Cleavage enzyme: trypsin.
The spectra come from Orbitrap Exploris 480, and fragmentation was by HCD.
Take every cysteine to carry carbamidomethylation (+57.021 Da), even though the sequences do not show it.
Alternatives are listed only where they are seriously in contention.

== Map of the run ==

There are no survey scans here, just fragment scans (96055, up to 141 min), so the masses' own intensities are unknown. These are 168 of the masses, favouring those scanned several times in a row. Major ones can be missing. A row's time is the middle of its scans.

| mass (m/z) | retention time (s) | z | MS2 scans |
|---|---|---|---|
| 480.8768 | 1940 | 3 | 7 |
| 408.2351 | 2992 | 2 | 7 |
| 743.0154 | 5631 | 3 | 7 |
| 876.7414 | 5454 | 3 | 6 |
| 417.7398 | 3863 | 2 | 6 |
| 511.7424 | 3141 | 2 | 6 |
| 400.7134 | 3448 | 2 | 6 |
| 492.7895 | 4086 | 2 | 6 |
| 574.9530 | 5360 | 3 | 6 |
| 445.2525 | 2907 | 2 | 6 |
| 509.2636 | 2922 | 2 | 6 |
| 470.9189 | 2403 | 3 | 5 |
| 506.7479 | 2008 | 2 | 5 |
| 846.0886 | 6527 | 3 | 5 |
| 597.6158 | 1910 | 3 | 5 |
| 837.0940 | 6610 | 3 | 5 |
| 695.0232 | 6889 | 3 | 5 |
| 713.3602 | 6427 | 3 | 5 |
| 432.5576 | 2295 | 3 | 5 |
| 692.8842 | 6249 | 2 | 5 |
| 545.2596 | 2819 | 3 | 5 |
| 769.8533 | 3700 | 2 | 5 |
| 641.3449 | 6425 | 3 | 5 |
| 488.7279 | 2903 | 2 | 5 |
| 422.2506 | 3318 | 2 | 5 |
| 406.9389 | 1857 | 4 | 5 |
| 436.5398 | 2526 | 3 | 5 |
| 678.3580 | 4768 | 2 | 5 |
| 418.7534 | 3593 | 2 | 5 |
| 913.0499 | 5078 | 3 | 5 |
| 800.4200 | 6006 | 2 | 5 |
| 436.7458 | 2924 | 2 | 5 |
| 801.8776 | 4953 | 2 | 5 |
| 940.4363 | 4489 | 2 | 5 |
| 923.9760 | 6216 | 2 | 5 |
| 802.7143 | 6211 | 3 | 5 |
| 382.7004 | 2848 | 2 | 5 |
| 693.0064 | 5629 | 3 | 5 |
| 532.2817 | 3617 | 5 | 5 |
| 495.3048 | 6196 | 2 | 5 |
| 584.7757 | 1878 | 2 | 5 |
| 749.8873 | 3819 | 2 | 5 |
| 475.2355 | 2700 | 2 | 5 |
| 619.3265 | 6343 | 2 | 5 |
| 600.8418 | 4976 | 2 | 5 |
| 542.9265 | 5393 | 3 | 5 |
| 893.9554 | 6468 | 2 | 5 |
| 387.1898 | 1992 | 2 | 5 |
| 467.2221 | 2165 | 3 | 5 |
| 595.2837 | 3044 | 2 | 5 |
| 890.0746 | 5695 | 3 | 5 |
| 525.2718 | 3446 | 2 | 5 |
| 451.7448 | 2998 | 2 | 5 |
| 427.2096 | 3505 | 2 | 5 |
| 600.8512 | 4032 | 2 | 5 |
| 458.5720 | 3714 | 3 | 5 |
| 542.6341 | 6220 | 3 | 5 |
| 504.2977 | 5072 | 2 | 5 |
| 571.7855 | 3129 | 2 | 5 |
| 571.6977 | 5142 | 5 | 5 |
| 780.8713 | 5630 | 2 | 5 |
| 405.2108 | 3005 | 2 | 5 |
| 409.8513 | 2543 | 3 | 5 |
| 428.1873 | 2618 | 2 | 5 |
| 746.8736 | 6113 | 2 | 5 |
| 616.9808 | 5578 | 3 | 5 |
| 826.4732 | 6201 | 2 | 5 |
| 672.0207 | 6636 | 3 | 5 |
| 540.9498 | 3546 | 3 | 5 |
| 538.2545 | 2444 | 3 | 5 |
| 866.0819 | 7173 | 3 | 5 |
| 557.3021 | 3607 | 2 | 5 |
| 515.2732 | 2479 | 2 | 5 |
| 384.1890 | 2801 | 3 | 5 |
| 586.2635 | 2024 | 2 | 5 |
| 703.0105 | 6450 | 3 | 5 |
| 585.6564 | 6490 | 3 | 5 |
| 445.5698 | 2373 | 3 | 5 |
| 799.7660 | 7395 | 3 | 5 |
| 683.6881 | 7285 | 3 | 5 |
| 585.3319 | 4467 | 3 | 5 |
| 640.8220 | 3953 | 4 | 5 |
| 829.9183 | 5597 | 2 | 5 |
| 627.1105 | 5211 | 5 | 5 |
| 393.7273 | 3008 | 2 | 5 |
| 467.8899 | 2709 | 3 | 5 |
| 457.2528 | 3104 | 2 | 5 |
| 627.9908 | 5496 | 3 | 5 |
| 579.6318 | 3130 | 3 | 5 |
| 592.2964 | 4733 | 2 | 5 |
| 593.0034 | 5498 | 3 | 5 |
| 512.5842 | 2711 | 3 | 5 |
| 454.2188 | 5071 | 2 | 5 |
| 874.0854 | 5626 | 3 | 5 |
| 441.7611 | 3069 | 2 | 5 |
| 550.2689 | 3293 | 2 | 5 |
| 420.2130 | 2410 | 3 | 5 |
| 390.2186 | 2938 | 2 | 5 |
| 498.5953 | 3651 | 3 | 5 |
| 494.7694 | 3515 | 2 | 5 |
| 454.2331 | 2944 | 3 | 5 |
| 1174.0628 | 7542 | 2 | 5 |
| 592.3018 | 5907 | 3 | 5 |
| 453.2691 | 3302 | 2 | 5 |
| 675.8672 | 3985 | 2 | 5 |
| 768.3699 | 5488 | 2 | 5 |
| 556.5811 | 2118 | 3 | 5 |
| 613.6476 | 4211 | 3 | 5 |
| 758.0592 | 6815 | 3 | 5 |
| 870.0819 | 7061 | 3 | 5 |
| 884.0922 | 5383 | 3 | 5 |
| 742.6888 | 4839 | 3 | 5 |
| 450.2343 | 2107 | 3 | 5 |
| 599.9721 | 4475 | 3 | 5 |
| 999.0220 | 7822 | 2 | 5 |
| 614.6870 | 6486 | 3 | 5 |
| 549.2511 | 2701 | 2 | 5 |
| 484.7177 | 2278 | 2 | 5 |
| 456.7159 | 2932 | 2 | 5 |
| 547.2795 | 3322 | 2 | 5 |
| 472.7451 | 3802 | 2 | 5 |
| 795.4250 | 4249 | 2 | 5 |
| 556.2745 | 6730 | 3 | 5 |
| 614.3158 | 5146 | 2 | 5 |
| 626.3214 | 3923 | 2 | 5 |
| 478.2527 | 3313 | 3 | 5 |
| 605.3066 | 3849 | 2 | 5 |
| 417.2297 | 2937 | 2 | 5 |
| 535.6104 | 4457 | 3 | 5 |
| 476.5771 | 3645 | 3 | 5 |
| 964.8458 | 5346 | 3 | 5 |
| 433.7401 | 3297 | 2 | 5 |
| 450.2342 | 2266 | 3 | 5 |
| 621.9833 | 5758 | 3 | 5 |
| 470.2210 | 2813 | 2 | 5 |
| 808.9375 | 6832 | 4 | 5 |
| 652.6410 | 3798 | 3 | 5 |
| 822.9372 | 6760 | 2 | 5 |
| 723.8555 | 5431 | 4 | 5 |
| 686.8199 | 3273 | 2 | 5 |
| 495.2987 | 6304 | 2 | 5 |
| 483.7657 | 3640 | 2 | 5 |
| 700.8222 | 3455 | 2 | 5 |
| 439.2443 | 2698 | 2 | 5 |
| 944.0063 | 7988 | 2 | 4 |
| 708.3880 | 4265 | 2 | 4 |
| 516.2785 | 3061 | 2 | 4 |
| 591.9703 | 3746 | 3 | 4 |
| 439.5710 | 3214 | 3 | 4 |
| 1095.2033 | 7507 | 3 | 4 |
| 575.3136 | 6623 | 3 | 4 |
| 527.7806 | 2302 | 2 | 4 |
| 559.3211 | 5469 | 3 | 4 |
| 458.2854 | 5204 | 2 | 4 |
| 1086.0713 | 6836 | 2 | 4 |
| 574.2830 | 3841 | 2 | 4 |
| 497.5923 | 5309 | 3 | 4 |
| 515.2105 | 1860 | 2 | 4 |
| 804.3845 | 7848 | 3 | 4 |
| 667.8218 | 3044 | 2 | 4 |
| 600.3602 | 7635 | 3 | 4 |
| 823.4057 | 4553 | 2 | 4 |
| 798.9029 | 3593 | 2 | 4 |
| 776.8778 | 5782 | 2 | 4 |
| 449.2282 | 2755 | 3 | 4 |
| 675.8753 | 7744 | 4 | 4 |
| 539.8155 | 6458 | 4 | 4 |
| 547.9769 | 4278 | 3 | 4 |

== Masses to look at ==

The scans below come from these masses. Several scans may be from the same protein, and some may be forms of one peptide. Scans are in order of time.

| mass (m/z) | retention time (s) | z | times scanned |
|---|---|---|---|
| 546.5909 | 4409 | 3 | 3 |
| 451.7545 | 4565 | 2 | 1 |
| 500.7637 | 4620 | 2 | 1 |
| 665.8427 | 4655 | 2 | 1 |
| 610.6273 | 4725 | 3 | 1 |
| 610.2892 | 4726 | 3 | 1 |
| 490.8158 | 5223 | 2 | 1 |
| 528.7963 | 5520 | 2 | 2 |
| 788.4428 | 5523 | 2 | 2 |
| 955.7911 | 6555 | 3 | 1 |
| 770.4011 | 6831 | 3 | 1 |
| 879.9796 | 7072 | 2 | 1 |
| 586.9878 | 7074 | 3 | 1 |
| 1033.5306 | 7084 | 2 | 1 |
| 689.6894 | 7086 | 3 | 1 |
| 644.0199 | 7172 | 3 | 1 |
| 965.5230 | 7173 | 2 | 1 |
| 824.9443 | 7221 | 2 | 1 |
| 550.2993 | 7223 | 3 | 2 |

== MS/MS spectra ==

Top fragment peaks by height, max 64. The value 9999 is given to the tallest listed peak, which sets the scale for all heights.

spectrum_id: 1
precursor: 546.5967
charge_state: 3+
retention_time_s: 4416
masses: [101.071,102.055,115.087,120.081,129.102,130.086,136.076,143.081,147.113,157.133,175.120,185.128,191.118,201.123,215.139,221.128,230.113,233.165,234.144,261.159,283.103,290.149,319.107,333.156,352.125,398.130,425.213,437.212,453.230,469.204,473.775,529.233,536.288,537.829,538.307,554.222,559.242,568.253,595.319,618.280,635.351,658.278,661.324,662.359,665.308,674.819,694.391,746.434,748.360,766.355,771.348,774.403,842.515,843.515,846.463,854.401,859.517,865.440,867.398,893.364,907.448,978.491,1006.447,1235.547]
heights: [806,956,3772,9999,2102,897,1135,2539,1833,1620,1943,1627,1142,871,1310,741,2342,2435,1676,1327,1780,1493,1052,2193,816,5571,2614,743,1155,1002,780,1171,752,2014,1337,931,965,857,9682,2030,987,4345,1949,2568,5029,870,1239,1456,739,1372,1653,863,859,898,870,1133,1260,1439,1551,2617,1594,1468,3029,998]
Interpretation: AAFLTQIEDDHSYK
How sure: 90%
From: Conserved hypothetical exported protein (RL4343, Q1MB53, Rhizobium johnstonii)
Assignments: 120.08 is immonium F, 115.09 is a2, 1006.45 is y8, 893.36 is y7, 143.08 is b2, 129.10 is y1-H2O, 618.28 is y10 2+, 147.11 is y1, 290.15 is b3, 136.08 is immonium Y, 1235.55 is y10, 559.24 is y9-NH3 2+, 102.06 is immonium E, 130.09 is y1-NH3, 674.82 is y11 2+, 101.07 is immonium Q, 748.36 is y12 2+
Probably mixed in: ARGEDELTTPDFMR, charge 3, m/z 546.59; its peaks: 175.12 is y1, 453.23 is y3, 529.23 is b5, 568.25 is y4, 658.28 is b6, 665.31 is y5, 766.36 is y6, 867.40 is y7

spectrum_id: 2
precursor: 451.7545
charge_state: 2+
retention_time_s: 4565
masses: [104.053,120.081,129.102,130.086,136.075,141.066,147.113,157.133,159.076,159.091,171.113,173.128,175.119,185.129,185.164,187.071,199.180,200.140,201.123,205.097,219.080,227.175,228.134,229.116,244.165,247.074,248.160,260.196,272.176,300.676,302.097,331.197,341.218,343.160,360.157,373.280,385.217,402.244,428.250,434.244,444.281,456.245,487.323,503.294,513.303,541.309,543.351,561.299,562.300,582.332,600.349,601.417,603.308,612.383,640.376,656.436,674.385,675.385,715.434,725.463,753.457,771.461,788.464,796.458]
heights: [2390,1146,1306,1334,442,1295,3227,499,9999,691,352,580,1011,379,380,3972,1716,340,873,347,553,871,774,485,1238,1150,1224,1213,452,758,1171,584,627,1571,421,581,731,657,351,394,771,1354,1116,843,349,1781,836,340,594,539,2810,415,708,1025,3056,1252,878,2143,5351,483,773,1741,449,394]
Interpretation: MDLVLSPK
How sure: 99%
From: Conserved hypothetical exported protein (RL4343, Q1MB53, Rhizobium johnstonii)
Assignments: 147.11 is y1, 104.05 is immonium M, 771.46 is y7, 130.09 is y1-NH3, 129.10 is y1-H2O, 656.44 is y6, 244.17 is y2, 247.07 is b2, 543.35 is y5, 444.28 is y4, 331.20 is y3, 219.08 is a2, 272.18 is y5 2+, 360.16 is b3
Probably mixed in: DADLNLIK, charge 2, m/z 451.25; its peaks: 187.07 is b2, 260.20 is y2, 302.10 is b3, 373.28 is y3, 487.32 is y4, 715.43 is y6

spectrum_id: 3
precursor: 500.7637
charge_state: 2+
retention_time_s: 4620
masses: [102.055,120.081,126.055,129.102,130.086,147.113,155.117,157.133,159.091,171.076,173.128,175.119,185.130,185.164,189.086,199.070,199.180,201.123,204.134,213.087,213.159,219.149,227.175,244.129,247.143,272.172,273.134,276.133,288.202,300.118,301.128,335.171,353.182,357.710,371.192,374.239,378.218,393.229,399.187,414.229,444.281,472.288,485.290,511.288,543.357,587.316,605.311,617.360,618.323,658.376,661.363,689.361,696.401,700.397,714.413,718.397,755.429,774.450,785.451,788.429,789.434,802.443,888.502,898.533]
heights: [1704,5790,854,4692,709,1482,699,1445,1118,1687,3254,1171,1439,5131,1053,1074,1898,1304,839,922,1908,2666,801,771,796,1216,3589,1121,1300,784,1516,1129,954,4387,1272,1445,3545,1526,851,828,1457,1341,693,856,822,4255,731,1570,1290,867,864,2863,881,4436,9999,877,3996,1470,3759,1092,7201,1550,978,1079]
Interpretation: NWIDVTPR
How sure: 90%
From: Conserved hypothetical exported protein (RL4343, Q1MB53, Rhizobium johnstonii)
Assignments: 700.40 is y6, 587.32 is y5, 273.13 is a2, 301.13 is b2, 472.29 is y4, 272.17 is y2, 175.12 is y1, 159.09 is immonium W

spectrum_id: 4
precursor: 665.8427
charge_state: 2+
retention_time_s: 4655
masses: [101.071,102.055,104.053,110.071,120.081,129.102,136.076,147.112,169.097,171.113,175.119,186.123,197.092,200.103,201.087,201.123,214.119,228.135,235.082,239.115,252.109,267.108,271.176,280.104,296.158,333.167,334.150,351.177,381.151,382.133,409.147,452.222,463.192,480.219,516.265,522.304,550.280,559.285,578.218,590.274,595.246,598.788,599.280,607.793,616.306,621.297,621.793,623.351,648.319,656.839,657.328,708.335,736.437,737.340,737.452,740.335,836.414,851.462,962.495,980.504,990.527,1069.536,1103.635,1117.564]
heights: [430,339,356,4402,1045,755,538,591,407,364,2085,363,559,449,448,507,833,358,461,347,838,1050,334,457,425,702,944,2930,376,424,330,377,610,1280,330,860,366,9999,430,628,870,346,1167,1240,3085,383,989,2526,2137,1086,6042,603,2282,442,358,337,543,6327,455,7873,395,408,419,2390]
Interpretation: unknown

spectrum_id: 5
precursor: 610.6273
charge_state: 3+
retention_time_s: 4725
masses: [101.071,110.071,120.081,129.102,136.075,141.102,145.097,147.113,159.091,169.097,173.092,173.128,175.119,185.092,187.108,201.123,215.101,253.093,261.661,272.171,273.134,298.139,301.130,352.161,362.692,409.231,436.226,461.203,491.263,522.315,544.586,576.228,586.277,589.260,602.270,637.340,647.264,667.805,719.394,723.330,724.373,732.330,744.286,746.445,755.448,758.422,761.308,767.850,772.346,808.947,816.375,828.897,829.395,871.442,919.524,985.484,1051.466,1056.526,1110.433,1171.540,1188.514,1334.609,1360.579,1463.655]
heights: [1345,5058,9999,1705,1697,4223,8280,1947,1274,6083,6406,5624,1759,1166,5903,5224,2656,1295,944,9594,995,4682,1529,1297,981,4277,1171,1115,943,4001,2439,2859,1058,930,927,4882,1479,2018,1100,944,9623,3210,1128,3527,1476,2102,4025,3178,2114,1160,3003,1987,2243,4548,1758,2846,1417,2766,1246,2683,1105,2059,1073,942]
Interpretation: TALNGALHDAMQDGTWK selected as M+1
How sure: 80%
From: Substrate-binding periplasmic protein (pRL120733, Q1M384, Rhizobium johnstonii), if the peptide is right
Assignments: 145.10 is a2, 173.09 is b2, 110.07 is immonium H, 829.40 is y15 2+ 13C, 772.35 is y14 2+, 828.90 is y15 2+, 147.11 is y1, 129.10 is y1-H2O, 1051.47 is y9, 101.07 is immonium Q, 159.09 is immonium W, 1188.51 is y10, 491.26 is y4, 589.26 is y5-NH3
Probably mixed in: LSPAEYDANFSDLHPR, charge 3, m/z 611.29; its peaks: 175.12 is y1, 201.12 is b2, 272.17 is y2, 409.23 is y3, 522.32 is y4, 637.34 is y5, 724.37 is y6, 871.44 is y7, 985.48 is y8, 1056.53 is y9, 1334.61 is y11, 1463.66 is y12

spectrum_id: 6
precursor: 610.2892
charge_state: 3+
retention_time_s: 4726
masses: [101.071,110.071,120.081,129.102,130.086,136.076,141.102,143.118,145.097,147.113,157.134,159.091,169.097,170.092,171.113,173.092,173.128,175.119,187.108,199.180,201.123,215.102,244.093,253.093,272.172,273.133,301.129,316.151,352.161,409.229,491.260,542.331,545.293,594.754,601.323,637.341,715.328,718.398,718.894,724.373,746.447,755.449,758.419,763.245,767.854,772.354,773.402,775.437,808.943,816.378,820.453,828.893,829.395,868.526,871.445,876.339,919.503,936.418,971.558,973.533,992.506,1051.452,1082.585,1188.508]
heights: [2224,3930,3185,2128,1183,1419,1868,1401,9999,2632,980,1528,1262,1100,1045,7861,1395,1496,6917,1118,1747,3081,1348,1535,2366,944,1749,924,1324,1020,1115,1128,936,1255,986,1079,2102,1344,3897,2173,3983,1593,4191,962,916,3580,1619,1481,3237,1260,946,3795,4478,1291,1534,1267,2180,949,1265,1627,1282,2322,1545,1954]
Interpretation: TALNGALHDAMQDGTWK
How sure: 90%
From: Substrate-binding periplasmic protein (pRL120733, Q1M384, Rhizobium johnstonii)
Assignments: 145.10 is a2, 173.09 is b2, 829.40 is y15 2+ 13C, 110.07 is immonium H, 828.89 is y15 2+, 772.35 is y14 2+, 147.11 is y1, 1051.45 is y9, 101.07 is immonium Q, 129.10 is y1-H2O, 715.33 is y13 2+, 1188.51 is y10, 159.09 is immonium W, 594.75 is y10 2+, 130.09 is y1-NH3, 491.26 is y4, 936.42 is y8

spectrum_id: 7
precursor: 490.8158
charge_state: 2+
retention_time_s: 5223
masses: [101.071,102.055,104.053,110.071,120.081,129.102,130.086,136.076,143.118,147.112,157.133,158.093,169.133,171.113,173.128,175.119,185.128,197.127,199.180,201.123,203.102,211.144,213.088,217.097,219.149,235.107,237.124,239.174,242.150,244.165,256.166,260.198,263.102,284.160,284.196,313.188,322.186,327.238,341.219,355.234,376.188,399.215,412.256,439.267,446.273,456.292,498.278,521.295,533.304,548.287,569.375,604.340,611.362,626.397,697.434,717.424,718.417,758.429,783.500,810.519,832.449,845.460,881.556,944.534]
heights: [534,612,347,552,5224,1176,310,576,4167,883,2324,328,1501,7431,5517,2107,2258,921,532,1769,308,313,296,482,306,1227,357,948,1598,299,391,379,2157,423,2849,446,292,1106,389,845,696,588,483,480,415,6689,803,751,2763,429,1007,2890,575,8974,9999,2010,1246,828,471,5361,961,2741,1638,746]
Interpretation: VALAGLPIAR
How sure: 99%
From: Conserved hypothetical exported protein (RL4343, Q1MB53, Rhizobium johnstonii)
Assignments: 697.43 is y7, 626.40 is y6, 171.11 is b2, 456.29 is y4, 810.52 is y8, 143.12 is a2, 284.20 is b3, 157.13 is AL-CO internal, 185.13 is AL internal, 175.12 is y1, 881.56 is y9, 242.15 is LAG internal, 327.24 is a4, 569.38 is y5, 355.23 is b4, 412.26 is b5, 439.27 is y4-NH3, 313.19 is ALAG internal, 256.17 is ALA internal, 158.09 is y1-NH3, 211.14 is LP internal
Probably mixed in: SIETPVSFIVHSR, charge 3, m/z 491.27; its peaks: 201.12 is b2, 498.28 is y4, 611.36 is y5, 758.43 is y6, 845.46 is y7, 944.53 is y8

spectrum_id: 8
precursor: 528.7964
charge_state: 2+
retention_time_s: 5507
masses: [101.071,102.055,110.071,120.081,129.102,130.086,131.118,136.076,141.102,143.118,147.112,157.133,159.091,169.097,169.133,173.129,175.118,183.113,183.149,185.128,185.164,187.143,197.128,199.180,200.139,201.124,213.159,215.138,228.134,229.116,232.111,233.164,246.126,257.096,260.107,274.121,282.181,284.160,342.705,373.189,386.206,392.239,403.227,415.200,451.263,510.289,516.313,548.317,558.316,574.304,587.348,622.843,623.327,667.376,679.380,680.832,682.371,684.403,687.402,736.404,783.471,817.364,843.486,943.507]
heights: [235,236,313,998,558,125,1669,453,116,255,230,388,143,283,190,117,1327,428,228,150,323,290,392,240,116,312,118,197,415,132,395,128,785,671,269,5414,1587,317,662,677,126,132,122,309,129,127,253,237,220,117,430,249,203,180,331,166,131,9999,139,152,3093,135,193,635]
Interpretation: LCVPAILDR
How sure: 99%
From: 5-formyltetrahydrofolate cyclo-ligase (RL3979, Q1MC63, Rhizobium johnstonii)
Assignments: 684.40 is y6, 274.12 is b2, 783.47 is y7, 282.18 is PAI internal, 175.12 is y1, 246.13 is a2, 373.19 is b3, 342.71 is y6 2+, 943.51 is y8, 587.35 is y5, 232.11 is CV-CO internal, 197.13 is VP internal, 157.13 is AI-CO internal, 201.12 is LD-CO internal, 169.10 is PA internal, 260.11 is CV internal, 516.31 is y4, 169.13 is VP-CO internal, 667.38 is y6-NH3, 185.13 is AI internal, 229.12 is LD internal, 392.24 is y7 2+, 510.29 is PAILD internal, 386.21 is y3-NH3, 403.23 is y3, 141.10 is PA-CO internal

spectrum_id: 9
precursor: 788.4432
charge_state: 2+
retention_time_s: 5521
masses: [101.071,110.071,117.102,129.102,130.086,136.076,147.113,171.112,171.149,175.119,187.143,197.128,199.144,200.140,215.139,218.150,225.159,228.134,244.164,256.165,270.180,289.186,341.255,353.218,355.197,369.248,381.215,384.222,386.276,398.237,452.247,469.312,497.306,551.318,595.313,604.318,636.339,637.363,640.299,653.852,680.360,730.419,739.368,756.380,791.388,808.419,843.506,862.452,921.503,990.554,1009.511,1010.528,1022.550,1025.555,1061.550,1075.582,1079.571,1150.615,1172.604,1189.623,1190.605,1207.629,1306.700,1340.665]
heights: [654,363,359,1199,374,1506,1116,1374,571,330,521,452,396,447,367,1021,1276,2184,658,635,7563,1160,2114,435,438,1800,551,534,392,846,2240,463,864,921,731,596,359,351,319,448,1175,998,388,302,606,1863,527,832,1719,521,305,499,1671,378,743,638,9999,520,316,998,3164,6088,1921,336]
Interpretation: LGVVQGTLQEVYAAK
How sure: 99%
From: Substrate-binding periplasmic protein (pRL120733, Q1M384, Rhizobium johnstonii)
Assignments: 1079.57 is y10, 270.18 is b3, 1207.63 is y11, 1190.61 is y11-NH3, 452.25 is y4, 228.13 is VQ internal, 341.26 is a4, 1306.70 is y12, 808.42 is y7, 369.25 is b4, 921.50 is y8, 1022.55 is y9, 136.08 is immonium Y, 171.11 is b2, 129.10 is y1-H2O, 680.36 is y6, 289.19 is y3, 147.11 is y1, 218.15 is y2, 1189.62 is y11-H2O, 551.32 is y5, 497.31 is b5, 595.31 is y11-H2O 2+, 101.07 is immonium Q, 256.17 is GVV internal, 791.39 is y7-NH3, 604.32 is y11 2+, 171.15 is VV-CO internal, 384.22 is GVVQ internal, 187.14 is TL-CO internal, 469.31 is a5, 197.13 is TL-H2O internal, 653.85 is y12 2+, 200.14 is y2-H2O, 199.14 is VV internal, 1025.56 is b10, 130.09 is y1-NH3, 215.14 is TL internal, 637.36 is b7-H2O

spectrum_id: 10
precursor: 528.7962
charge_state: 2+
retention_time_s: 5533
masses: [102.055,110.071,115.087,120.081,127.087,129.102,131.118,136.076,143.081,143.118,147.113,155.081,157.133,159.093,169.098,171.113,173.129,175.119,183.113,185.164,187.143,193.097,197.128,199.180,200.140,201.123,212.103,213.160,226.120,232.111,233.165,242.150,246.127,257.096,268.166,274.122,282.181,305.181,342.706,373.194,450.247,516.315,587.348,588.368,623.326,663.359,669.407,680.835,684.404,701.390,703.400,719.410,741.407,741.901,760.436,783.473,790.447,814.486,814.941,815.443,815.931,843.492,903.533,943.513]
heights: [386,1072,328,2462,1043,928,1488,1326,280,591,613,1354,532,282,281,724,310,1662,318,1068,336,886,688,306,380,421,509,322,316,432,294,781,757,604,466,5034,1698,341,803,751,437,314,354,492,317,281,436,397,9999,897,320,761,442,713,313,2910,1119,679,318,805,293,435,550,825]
Same precursor as scan 8 and at about the same time. The peaks in common include that scan's b3, y1, y4, y5, y6, y6 2+, y7 and y8.
Interpretation: LCVPAILDR
How sure: 99%
From: 5-formyltetrahydrofolate cyclo-ligase (RL3979, Q1MC63, Rhizobium johnstonii)
Assignments: 684.40 is y6, 274.12 is b2, 783.47 is y7, 282.18 is PAI internal, 175.12 is y1, 943.51 is y8, 342.71 is y6 2+, 246.13 is a2, 373.19 is b3, 197.13 is VP internal, 268.17 is VPA internal, 587.35 is y5, 516.32 is y4, 169.10 is PA internal

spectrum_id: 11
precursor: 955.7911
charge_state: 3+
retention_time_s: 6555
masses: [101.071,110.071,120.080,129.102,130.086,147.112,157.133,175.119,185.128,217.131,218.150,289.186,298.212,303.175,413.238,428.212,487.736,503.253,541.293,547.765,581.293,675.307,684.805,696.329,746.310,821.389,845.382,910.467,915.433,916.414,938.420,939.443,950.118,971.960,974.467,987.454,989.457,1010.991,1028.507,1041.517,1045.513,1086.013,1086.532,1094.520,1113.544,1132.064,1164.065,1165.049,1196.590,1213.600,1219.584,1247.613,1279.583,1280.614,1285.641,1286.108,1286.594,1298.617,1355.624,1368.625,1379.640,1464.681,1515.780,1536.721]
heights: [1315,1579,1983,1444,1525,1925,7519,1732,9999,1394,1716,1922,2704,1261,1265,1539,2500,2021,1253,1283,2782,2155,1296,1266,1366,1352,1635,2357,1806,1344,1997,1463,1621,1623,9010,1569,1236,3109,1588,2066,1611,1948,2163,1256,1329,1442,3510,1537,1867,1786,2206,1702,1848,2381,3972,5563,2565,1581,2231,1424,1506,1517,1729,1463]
Interpretation: FPDNNSAVAALNNGTVDAHFLDYEAAK selected as M+1
How sure: 55%
Other candidates: FPDNNSAVAALNN[+0.9840]GTVDAHFLDYEAAK - 30%
From: Substrate-binding periplasmic protein (pRL120733, Q1M384, Rhizobium johnstonii)
Assignments, taking the likeliest candidate: 581.29 is y5, 1086.53 is y21-H2O 2+, 120.08 is immonium F, 147.11 is y1, 289.19 is y3, 1196.59 is b12-H2O, 1279.58 is y11, 218.15 is y2, 845.38 is b8, 110.07 is immonium H, 987.45 is b10, 130.09 is y1-NH3, 939.44 is y17 2+, 1536.72 is y14, 129.10 is y1-H2O, 1368.63 is b14-NH3, 217.13 is a2, 746.31 is b7, 916.41 is b9, 696.33 is y6

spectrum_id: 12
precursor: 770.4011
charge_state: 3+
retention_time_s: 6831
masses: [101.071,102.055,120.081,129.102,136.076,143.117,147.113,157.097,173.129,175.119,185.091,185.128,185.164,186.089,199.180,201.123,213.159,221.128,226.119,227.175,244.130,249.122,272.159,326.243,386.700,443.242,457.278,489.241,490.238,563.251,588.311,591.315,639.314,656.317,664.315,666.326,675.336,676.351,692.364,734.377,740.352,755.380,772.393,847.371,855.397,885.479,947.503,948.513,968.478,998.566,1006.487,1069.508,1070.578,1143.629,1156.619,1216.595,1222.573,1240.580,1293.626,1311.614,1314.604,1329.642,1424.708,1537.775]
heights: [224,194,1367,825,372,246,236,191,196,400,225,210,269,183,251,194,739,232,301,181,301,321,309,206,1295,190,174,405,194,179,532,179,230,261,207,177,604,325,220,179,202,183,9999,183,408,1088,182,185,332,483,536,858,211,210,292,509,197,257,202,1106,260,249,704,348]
Interpretation: DKVTFTGQEFSALLPSVANER
How sure: 99%
From: Substrate-binding periplasmic protein (pRL120733, Q1M384, Rhizobium johnstonii)
Assignments: 772.39 is y7, 120.08 is immonium F, 386.70 is y7 2+, 1311.61 is b12, 885.48 is y8, 1424.71 is b13, 675.34 is y6, 1006.49 is b9, 588.31 is y5, 998.57 is y9, 489.24 is y4, 175.12 is y1, 1537.78 is b14, 249.12 is TF internal, 272.16 is SAL internal, 244.13 is b2, 226.12 is b2-H2O, 1156.62 is y11, 656.32 is b12 2+, 1240.58 is b11, 199.18 is LL-CO internal, 221.13 is TF-CO internal, 185.09 is PS internal, 101.07 is immonium Q, 692.36 is b6, 185.13 is AL internal, 1293.63 is b12-H2O, 1222.57 is b11-H2O, 173.13 is VT-CO internal, 102.06 is immonium E, 201.12 is VT internal, 157.10 is PS-CO internal, 443.24 is y8 2+, 755.38 is y7-NH3, 227.18 is LL internal, 591.32 is b5

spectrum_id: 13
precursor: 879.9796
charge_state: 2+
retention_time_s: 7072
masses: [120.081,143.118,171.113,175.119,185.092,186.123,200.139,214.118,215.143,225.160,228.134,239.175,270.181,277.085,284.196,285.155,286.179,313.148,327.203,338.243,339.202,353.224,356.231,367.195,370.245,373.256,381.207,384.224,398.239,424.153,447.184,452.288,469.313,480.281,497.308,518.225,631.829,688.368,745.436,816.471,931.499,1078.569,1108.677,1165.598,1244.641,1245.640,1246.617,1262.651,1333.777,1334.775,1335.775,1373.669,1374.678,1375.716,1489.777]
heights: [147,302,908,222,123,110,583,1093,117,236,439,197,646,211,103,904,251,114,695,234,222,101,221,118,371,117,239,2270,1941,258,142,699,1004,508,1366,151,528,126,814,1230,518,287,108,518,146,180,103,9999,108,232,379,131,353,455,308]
Interpretation: VAVNIPSFDAPAGFVVR
How sure: 99%
From: Substrate-binding periplasmic protein (pRL120733, Q1M384, Rhizobium johnstonii)
Assignments: 1262.65 is y12, 384.22 is b4, 398.24 is AVNI internal, 497.31 is b5, 816.47 is y8, 214.12 is VN internal, 469.31 is a5, 171.11 is b2, 285.16 is AVN internal, 745.44 is y7, 327.20 is VNI internal, 270.18 is b3, 200.14 is NI-CO internal, 631.83 is y12 2+, 931.50 is y9, 1165.60 is y11, 480.28 is b5-NH3, 228.13 is NI internal, 1489.78 is y14, 143.12 is a2, 1078.57 is y10, 175.12 is y1, 356.23 is y3-NH3, 1245.64 is y12-H2O 13C, 518.23 is PSFDA internal, 120.08 is immonium F, 1244.64 is y12-H2O, 447.18 is PSFD internal, 688.37 is y13 2+, 185.09 is PS internal, 367.20 is b4-NH3, 373.26 is y3, 186.12 is VN-CO internal

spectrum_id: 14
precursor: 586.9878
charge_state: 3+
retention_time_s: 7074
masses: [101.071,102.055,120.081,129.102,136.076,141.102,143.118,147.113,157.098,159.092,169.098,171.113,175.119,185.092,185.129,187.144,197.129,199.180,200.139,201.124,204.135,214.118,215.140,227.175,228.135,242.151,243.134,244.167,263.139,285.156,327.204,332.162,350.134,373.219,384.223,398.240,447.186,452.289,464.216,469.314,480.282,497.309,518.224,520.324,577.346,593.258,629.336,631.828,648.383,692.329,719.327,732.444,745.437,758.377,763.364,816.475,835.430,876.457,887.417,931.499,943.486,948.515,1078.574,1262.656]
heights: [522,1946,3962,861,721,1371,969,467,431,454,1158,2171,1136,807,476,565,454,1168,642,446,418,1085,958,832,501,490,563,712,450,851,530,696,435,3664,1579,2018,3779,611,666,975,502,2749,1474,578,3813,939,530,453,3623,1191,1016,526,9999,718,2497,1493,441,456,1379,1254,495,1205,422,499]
The same neutral mass as scan 13, in a different charge state and at about the same time. Shared peaks include that scan's b5, y1, y7, y8, y9, y10, y12 and y12 2+.
Interpretation: VAVNIPSFDAPAGFVVR
How sure: 99%
From: Substrate-binding periplasmic protein (pRL120733, Q1M384, Rhizobium johnstonii)
Assignments: 745.44 is y7, 120.08 is immonium F, 577.35 is y5, 447.19 is PSFD internal, 373.22 is y7 2+, 648.38 is y6, 497.31 is b5, 171.11 is b2, 398.24 is AVNI internal, 384.22 is b4, 816.48 is y8, 518.22 is PSFDA internal, 141.10 is AP-CO internal, 931.50 is y9, 169.10 is AP internal, 175.12 is y1, 214.12 is VN internal, 469.31 is a5, 143.12 is a2, 285.16 is AVN internal, 185.09 is PS internal, 332.16 is PSF internal, 200.14 is NI-CO internal, 520.32 is y4, 327.20 is VNI internal, 480.28 is b5-NH3, 228.14 is NI internal, 1262.66 is y12, 943.49 is b9, 631.83 is y12 2+, 350.13 is SFD internal, 157.10 is PS-CO internal, 1078.57 is y10

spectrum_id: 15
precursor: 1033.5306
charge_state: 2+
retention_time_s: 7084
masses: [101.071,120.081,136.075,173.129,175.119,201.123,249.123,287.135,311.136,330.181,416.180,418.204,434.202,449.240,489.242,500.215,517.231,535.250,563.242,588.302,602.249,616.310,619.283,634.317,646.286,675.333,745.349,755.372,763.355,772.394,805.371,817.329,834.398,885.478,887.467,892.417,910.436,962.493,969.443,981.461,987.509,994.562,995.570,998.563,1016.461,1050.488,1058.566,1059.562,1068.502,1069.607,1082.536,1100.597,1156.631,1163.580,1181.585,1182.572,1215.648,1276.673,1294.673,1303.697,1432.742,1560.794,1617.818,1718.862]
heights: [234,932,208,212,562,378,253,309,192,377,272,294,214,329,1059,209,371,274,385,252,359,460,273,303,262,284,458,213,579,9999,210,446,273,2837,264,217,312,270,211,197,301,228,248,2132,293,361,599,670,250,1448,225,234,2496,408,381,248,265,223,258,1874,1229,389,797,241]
Compared with scan 12, this peptide measures about 243.13 Da lighter. The peaks in common include that scan's y1, y4, y5, y6, y7, y8, y9 and y11. Shifted by that mass: scan 12's b6 to 449.24 (b4 here), b9 to 763.36 (b7 here), b12 to 1068.50 (b10 here), b13 to 1181.59 (b11 here).
Interpretation: VTFTGQEFSALLPSVANER
How sure: 99%
From: Substrate-binding periplasmic protein (pRL120733, Q1M384, Rhizobium johnstonii)
Assignments: 772.39 is y7, 885.48 is y8, 1156.63 is y11, 998.56 is y9, 1303.70 is y12, 1069.61 is y10, 1432.74 is y13, 489.24 is y4, 120.08 is immonium F, 1617.82 is y15, 763.36 is b7, 175.12 is y1, 616.31 is b6-H2O, 745.35 is b7-H2O, 1163.58 is b11-H2O, 1560.79 is y14, 1181.59 is b11, 201.12 is b2, 330.18 is b3-H2O, 1050.49 is b10-H2O, 449.24 is b4, 910.44 is b8, 287.14 is y2-NH3, 634.32 is b6, 418.20 is y3, 675.33 is y6, 416.18 is TGQE internal, 1294.67 is b12, 249.12 is TF internal, 588.30 is y5, 1068.50 is b10, 1718.86 is y16, 101.07 is immonium Q, 1276.67 is b12-H2O, 892.42 is b8-H2O, 434.20 is FTGQ internal, 755.37 is y7-NH3, 173.13 is a2

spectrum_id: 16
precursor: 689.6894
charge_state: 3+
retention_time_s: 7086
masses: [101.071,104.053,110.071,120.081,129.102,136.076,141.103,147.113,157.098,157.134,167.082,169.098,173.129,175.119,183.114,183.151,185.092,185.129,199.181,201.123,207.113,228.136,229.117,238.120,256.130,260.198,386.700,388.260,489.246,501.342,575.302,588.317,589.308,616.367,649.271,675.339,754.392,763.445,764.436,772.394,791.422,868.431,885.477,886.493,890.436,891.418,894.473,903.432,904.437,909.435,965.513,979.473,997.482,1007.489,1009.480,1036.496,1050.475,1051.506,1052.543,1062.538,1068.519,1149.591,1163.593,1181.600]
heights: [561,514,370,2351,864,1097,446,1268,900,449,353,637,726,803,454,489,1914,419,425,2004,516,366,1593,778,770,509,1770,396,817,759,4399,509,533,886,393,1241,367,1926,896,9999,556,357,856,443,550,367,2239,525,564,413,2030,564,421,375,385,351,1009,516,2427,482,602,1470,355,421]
Interpretation: VTFTGQEFSALLPSVANER selected as M+1
How sure: 99%
From: Substrate-binding periplasmic protein (pRL120733, Q1M384, Rhizobium johnstonii)
Assignments: 772.39 is y7, 120.08 is immonium F, 201.12 is b2, 386.70 is y7 2+, 675.34 is y6, 1050.48 is b10-H2O, 885.48 is y8, 489.25 is y4, 175.12 is y1, 173.13 is a2, 1068.52 is b10, 101.07 is immonium Q, 588.32 is y5, 183.11 is b2-H2O, 997.48 is b9, 1181.60 is b11, 754.39 is y7-H2O, 1163.59 is b11-H2O

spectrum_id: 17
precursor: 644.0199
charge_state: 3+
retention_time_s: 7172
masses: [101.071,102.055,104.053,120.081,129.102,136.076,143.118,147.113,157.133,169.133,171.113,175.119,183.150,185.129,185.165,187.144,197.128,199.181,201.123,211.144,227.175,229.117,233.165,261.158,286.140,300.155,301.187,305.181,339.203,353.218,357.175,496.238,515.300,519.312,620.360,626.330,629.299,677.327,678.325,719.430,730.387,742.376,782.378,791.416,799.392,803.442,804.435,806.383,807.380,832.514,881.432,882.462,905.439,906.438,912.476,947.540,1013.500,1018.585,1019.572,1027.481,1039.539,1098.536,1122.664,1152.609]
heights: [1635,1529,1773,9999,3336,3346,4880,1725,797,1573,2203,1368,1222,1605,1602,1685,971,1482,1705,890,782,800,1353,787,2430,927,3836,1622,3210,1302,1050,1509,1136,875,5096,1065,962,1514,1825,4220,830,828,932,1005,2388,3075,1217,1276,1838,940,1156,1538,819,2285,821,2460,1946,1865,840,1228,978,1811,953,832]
Interpretation: IAGDINSAGLADLVTTISAK
How sure: 99%
From: Conserved hypothetical exported protein (RL4343, Q1MB53, Rhizobium johnstonii)
Assignments: 620.36 is y6, 719.43 is y7, 129.10 is y1-H2O, 947.54 is y9, 799.39 is b9, 1018.59 is y10, 1098.54 is b12, 147.11 is y1, 201.12 is y2-NH3, 305.18 is y3, 185.13 is b2, 357.18 is b4, 832.51 is y8, 300.16 is LAD internal, 519.31 is y5, 742.38 is b8, 912.48 is b10, 157.13 is a2
Probably mixed in: AVDVKPGNTMPLQFIPVGSIIHNVEMKPGK, charge 5, m/z 644.15; its peaks: 171.11 is b2, 286.14 is b3, 301.19 is y3, 882.46 is b9, 1039.54 is y9

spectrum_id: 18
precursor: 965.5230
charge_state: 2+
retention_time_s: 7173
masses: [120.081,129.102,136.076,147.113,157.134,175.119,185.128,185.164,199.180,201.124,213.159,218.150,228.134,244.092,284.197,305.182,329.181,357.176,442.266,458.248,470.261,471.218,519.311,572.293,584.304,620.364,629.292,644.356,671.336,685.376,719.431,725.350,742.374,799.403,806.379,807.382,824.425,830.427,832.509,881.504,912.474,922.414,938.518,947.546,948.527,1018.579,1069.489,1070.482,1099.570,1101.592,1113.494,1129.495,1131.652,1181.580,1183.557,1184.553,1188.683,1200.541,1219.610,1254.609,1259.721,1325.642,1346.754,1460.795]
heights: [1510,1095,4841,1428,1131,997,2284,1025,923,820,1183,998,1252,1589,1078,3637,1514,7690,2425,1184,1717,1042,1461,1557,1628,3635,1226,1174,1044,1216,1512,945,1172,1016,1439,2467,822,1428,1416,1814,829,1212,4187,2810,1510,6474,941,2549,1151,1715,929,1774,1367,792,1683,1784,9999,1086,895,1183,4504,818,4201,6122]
Same neutral mass as scan 17, at another charge and at about the same time. Shared peaks include scan 17's y1, y3, y5, y6, y7, y8, y9 and y10.
Interpretation: IAGDINSAGLADLVTTISAK
How sure: 99%
From: Conserved hypothetical exported protein (RL4343, Q1MB53, Rhizobium johnstonii)
Assignments: 1188.68 is y12, 357.18 is b4, 1018.58 is y10, 1460.80 is y15, 1259.72 is y13, 1346.75 is y14, 305.18 is y3, 620.36 is y6, 947.55 is y9, 442.27 is a5, 185.13 is b2, 470.26 is b5, 584.30 is b6, 244.09 is AGD internal, 329.18 is a4, 719.43 is y7, 519.31 is y5, 147.11 is y1, 832.51 is y8, 1131.65 is y11, 228.13 is IN internal, 213.16 is LV internal, 742.37 is b8, 157.13 is a2, 129.10 is y1-H2O, 671.34 is b7, 185.16 is LV-CO internal, 218.15 is y2, 725.35 is b8-NH3, 912.47 is b10, 201.12 is y2-NH3

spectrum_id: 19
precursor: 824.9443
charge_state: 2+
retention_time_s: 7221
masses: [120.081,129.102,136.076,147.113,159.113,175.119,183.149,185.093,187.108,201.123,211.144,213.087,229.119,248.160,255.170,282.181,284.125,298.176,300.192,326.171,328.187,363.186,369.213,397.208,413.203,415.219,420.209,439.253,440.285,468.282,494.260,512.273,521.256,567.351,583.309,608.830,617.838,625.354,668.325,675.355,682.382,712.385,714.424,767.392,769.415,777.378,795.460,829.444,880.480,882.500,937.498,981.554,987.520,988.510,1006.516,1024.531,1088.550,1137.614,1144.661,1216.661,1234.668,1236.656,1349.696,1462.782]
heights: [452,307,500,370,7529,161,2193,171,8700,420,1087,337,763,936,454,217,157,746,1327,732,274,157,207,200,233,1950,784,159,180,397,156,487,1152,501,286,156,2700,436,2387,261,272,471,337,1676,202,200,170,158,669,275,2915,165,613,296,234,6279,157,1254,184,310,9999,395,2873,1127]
Interpretation: SVLDPISGLVFTGDTK
How sure: 99%
From: Conserved hypothetical exported protein (RL4343, Q1MB53, Rhizobium johnstonii)
Assignments: 1234.67 is y12, 187.11 is b2, 159.11 is a2, 1024.53 is y10, 937.50 is y9, 1349.70 is y13, 617.84 is y12 2+, 668.33 is y6, 183.15 is PI-CO internal, 415.22 is b4, 767.39 is y7, 300.19 is b3, 1137.61 is y11, 521.26 is y5, 1462.78 is y14, 211.14 is PI internal, 248.16 is y2, 420.21 is y4, 229.12 is LD internal, 298.18 is PIS internal, 326.17 is LDP internal, 880.48 is y8, 567.35 is PISGLV internal, 512.27 is b5, 712.39 is b7, 120.08 is immonium F, 625.35 is b6, 201.12 is IS internal, 468.28 is PISGL internal, 147.11 is y1, 213.09 is DP internal, 1216.66 is y12-H2O, 129.10 is y1-H2O, 882.50 is b9, 328.19 is VLD internal, 675.36 is y13 2+, 1006.52 is y10-H2O, 413.20 is DPIS internal, 282.18 is b3-H2O, 769.42 is b8, 397.21 is b4-H2O, 185.09 is DP-CO internal, 981.55 is b10, 439.25 is LDPI internal, 363.19 is y3, 494.26 is b5-H2O, 608.83 is y12-H2O 2+

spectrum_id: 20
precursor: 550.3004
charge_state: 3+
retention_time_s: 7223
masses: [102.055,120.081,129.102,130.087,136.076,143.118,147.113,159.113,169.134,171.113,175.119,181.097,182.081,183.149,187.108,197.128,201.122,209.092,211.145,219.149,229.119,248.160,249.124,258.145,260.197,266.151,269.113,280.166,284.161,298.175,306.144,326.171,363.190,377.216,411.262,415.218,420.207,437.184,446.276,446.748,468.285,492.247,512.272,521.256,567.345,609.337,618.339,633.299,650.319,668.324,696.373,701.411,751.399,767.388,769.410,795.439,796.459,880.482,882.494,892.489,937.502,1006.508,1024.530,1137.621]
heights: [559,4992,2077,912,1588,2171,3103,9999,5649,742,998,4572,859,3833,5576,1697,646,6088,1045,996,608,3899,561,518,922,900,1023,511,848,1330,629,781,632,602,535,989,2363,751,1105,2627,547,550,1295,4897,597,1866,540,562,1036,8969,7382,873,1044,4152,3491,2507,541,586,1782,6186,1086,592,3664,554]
The same neutral mass as scan 19, in a different charge state and at about the same time. The peaks in common include scan 19's y4, y5, y6, y7, y8, y9, y10 and y11.
Interpretation: SVLDPISGLVFTGDTK
How sure: 99%
From: Conserved hypothetical exported protein (RL4343, Q1MB53, Rhizobium johnstonii)
Assignments: 159.11 is a2, 668.32 is y6, 187.11 is b2, 120.08 is immonium F, 521.26 is y5, 767.39 is y7, 248.16 is y2, 183.15 is PI-CO internal, 1024.53 is y10, 769.41 is b8, 147.11 is y1, 420.21 is y4, 143.12 is GL-CO internal, 129.10 is y1-H2O, 882.49 is b9, 298.18 is PIS internal, 512.27 is b5, 937.50 is y9, 211.15 is PI internal, 751.40 is b8-H2O, 650.32 is y6-H2O, 415.22 is b4, 130.09 is y1-NH3, 326.17 is LDP internal, 171.11 is GL internal, 201.12 is IS internal, 363.19 is y3, 306.14 is FTG internal, 229.12 is LD internal, 880.48 is y8, 249.12 is FT internal, 1137.62 is y11, 468.29 is PISGL internal, 258.15 is ISG internal, 280.17 is PIS-H2O internal

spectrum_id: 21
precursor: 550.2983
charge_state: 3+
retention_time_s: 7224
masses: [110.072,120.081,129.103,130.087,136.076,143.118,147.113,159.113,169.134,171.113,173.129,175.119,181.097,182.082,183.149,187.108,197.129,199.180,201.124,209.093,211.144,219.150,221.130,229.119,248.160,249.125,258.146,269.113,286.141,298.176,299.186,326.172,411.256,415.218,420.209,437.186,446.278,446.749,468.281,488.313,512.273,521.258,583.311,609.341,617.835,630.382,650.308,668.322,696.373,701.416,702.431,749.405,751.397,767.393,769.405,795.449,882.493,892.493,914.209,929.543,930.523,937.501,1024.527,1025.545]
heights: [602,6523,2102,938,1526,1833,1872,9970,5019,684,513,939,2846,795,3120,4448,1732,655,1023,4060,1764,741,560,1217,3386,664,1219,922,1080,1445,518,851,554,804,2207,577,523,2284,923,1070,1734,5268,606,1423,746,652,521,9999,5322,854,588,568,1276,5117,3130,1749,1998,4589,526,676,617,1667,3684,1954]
Same neutral mass as scan 19, in a different charge state and at about the same time. Recurring here: scan 19's y2, y4, y5, y6, y7, y9, y10 and y12 2+.
Interpretation: SVLDPISGLVFTGDTK
How sure: 99%
From: Conserved hypothetical exported protein (RL4343, Q1MB53, Rhizobium johnstonii)
Assignments: 668.32 is y6, 159.11 is a2, 120.08 is immonium F, 521.26 is y5, 767.39 is y7, 187.11 is b2, 1024.53 is y10, 248.16 is y2, 769.41 is b8, 183.15 is PI-CO internal, 420.21 is y4, 129.10 is y1-H2O, 882.49 is b9, 147.11 is y1, 143.12 is GL-CO internal, 211.14 is PI internal, 512.27 is b5, 937.50 is y9, 298.18 is PIS internal, 751.40 is b8-H2O, 258.15 is ISG internal, 229.12 is LD internal, 201.12 is IS internal, 130.09 is y1-NH3, 468.28 is PISGL internal, 326.17 is LDP internal, 415.22 is b4, 617.84 is y12 2+, 171.11 is GL internal, 249.13 is FT internal, 221.13 is FT-CO internal, 650.31 is y6-H2O, 173.13 is IS-CO internal

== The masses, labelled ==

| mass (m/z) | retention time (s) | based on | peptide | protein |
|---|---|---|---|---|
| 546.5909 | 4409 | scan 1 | AAFLTQIEDDHSYK | Conserved hypothetical exported protein (Q1MB53) |
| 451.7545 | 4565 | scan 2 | MDLVLSPK | Conserved hypothetical exported protein (Q1MB53) |
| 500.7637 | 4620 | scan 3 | NWIDVTPR | Conserved hypothetical exported protein (Q1MB53) |
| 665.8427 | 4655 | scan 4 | unassigned | - |
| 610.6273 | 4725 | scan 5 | TALNGALHDAMQDGTWK selected as M+1 (uncertain) | Substrate-binding periplasmic protein (Q1M384), if the peptide is right |
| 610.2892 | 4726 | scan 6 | TALNGALHDAMQDGTWK | Substrate-binding periplasmic protein (Q1M384) |
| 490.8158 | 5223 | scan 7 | VALAGLPIAR | Conserved hypothetical exported protein (Q1MB53) |
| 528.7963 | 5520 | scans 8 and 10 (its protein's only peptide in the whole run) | LCVPAILDR | 5-formyltetrahydrofolate cyclo-ligase (Q1MC63) (rests on one peptide) |
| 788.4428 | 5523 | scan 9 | LGVVQGTLQEVYAAK | Substrate-binding periplasmic protein (Q1M384) |
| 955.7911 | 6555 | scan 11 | FPDNNSAVAALNNGTVDAHFLDYEAAK selected as M+1 (uncertain) | Substrate-binding periplasmic protein (Q1M384) |
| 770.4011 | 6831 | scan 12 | DKVTFTGQEFSALLPSVANER | Substrate-binding periplasmic protein (Q1M384) |
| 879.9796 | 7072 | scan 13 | VAVNIPSFDAPAGFVVR | Substrate-binding periplasmic protein (Q1M384) |
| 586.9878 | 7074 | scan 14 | VAVNIPSFDAPAGFVVR | Substrate-binding periplasmic protein (Q1M384) |
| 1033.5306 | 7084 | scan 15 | VTFTGQEFSALLPSVANER | Substrate-binding periplasmic protein (Q1M384) |
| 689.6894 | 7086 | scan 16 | VTFTGQEFSALLPSVANER selected as M+1 | Substrate-binding periplasmic protein (Q1M384) |
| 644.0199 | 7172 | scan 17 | IAGDINSAGLADLVTTISAK | Conserved hypothetical exported protein (Q1MB53) |
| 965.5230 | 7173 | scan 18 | IAGDINSAGLADLVTTISAK | Conserved hypothetical exported protein (Q1MB53) |
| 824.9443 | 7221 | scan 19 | SVLDPISGLVFTGDTK | Conserved hypothetical exported protein (Q1MB53) |
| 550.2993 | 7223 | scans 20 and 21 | SVLDPISGLVFTGDTK | Conserved hypothetical exported protein (Q1MB53) |

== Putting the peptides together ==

- Scans 1, 2, 3, 7, 17, 18, 19, 20 and 21: 6 peptides of Conserved hypothetical exported protein (RL4343, Q1MB53, Rhizobium johnstonii). These scans cover residues 34-77, 131-138, 142-157 and 172-179 of its 260 residues.
- Scans 6, 9, 11, 12, 13, 14, 15 and 16: 6 peptides of Substrate-binding periplasmic protein (pRL120733, Q1M384, Rhizobium johnstonii). These scans cover residues 85-105, 154-168, 178-204, 215-231 and 239-255 of its 275 residues. Scan 5 may belong here too.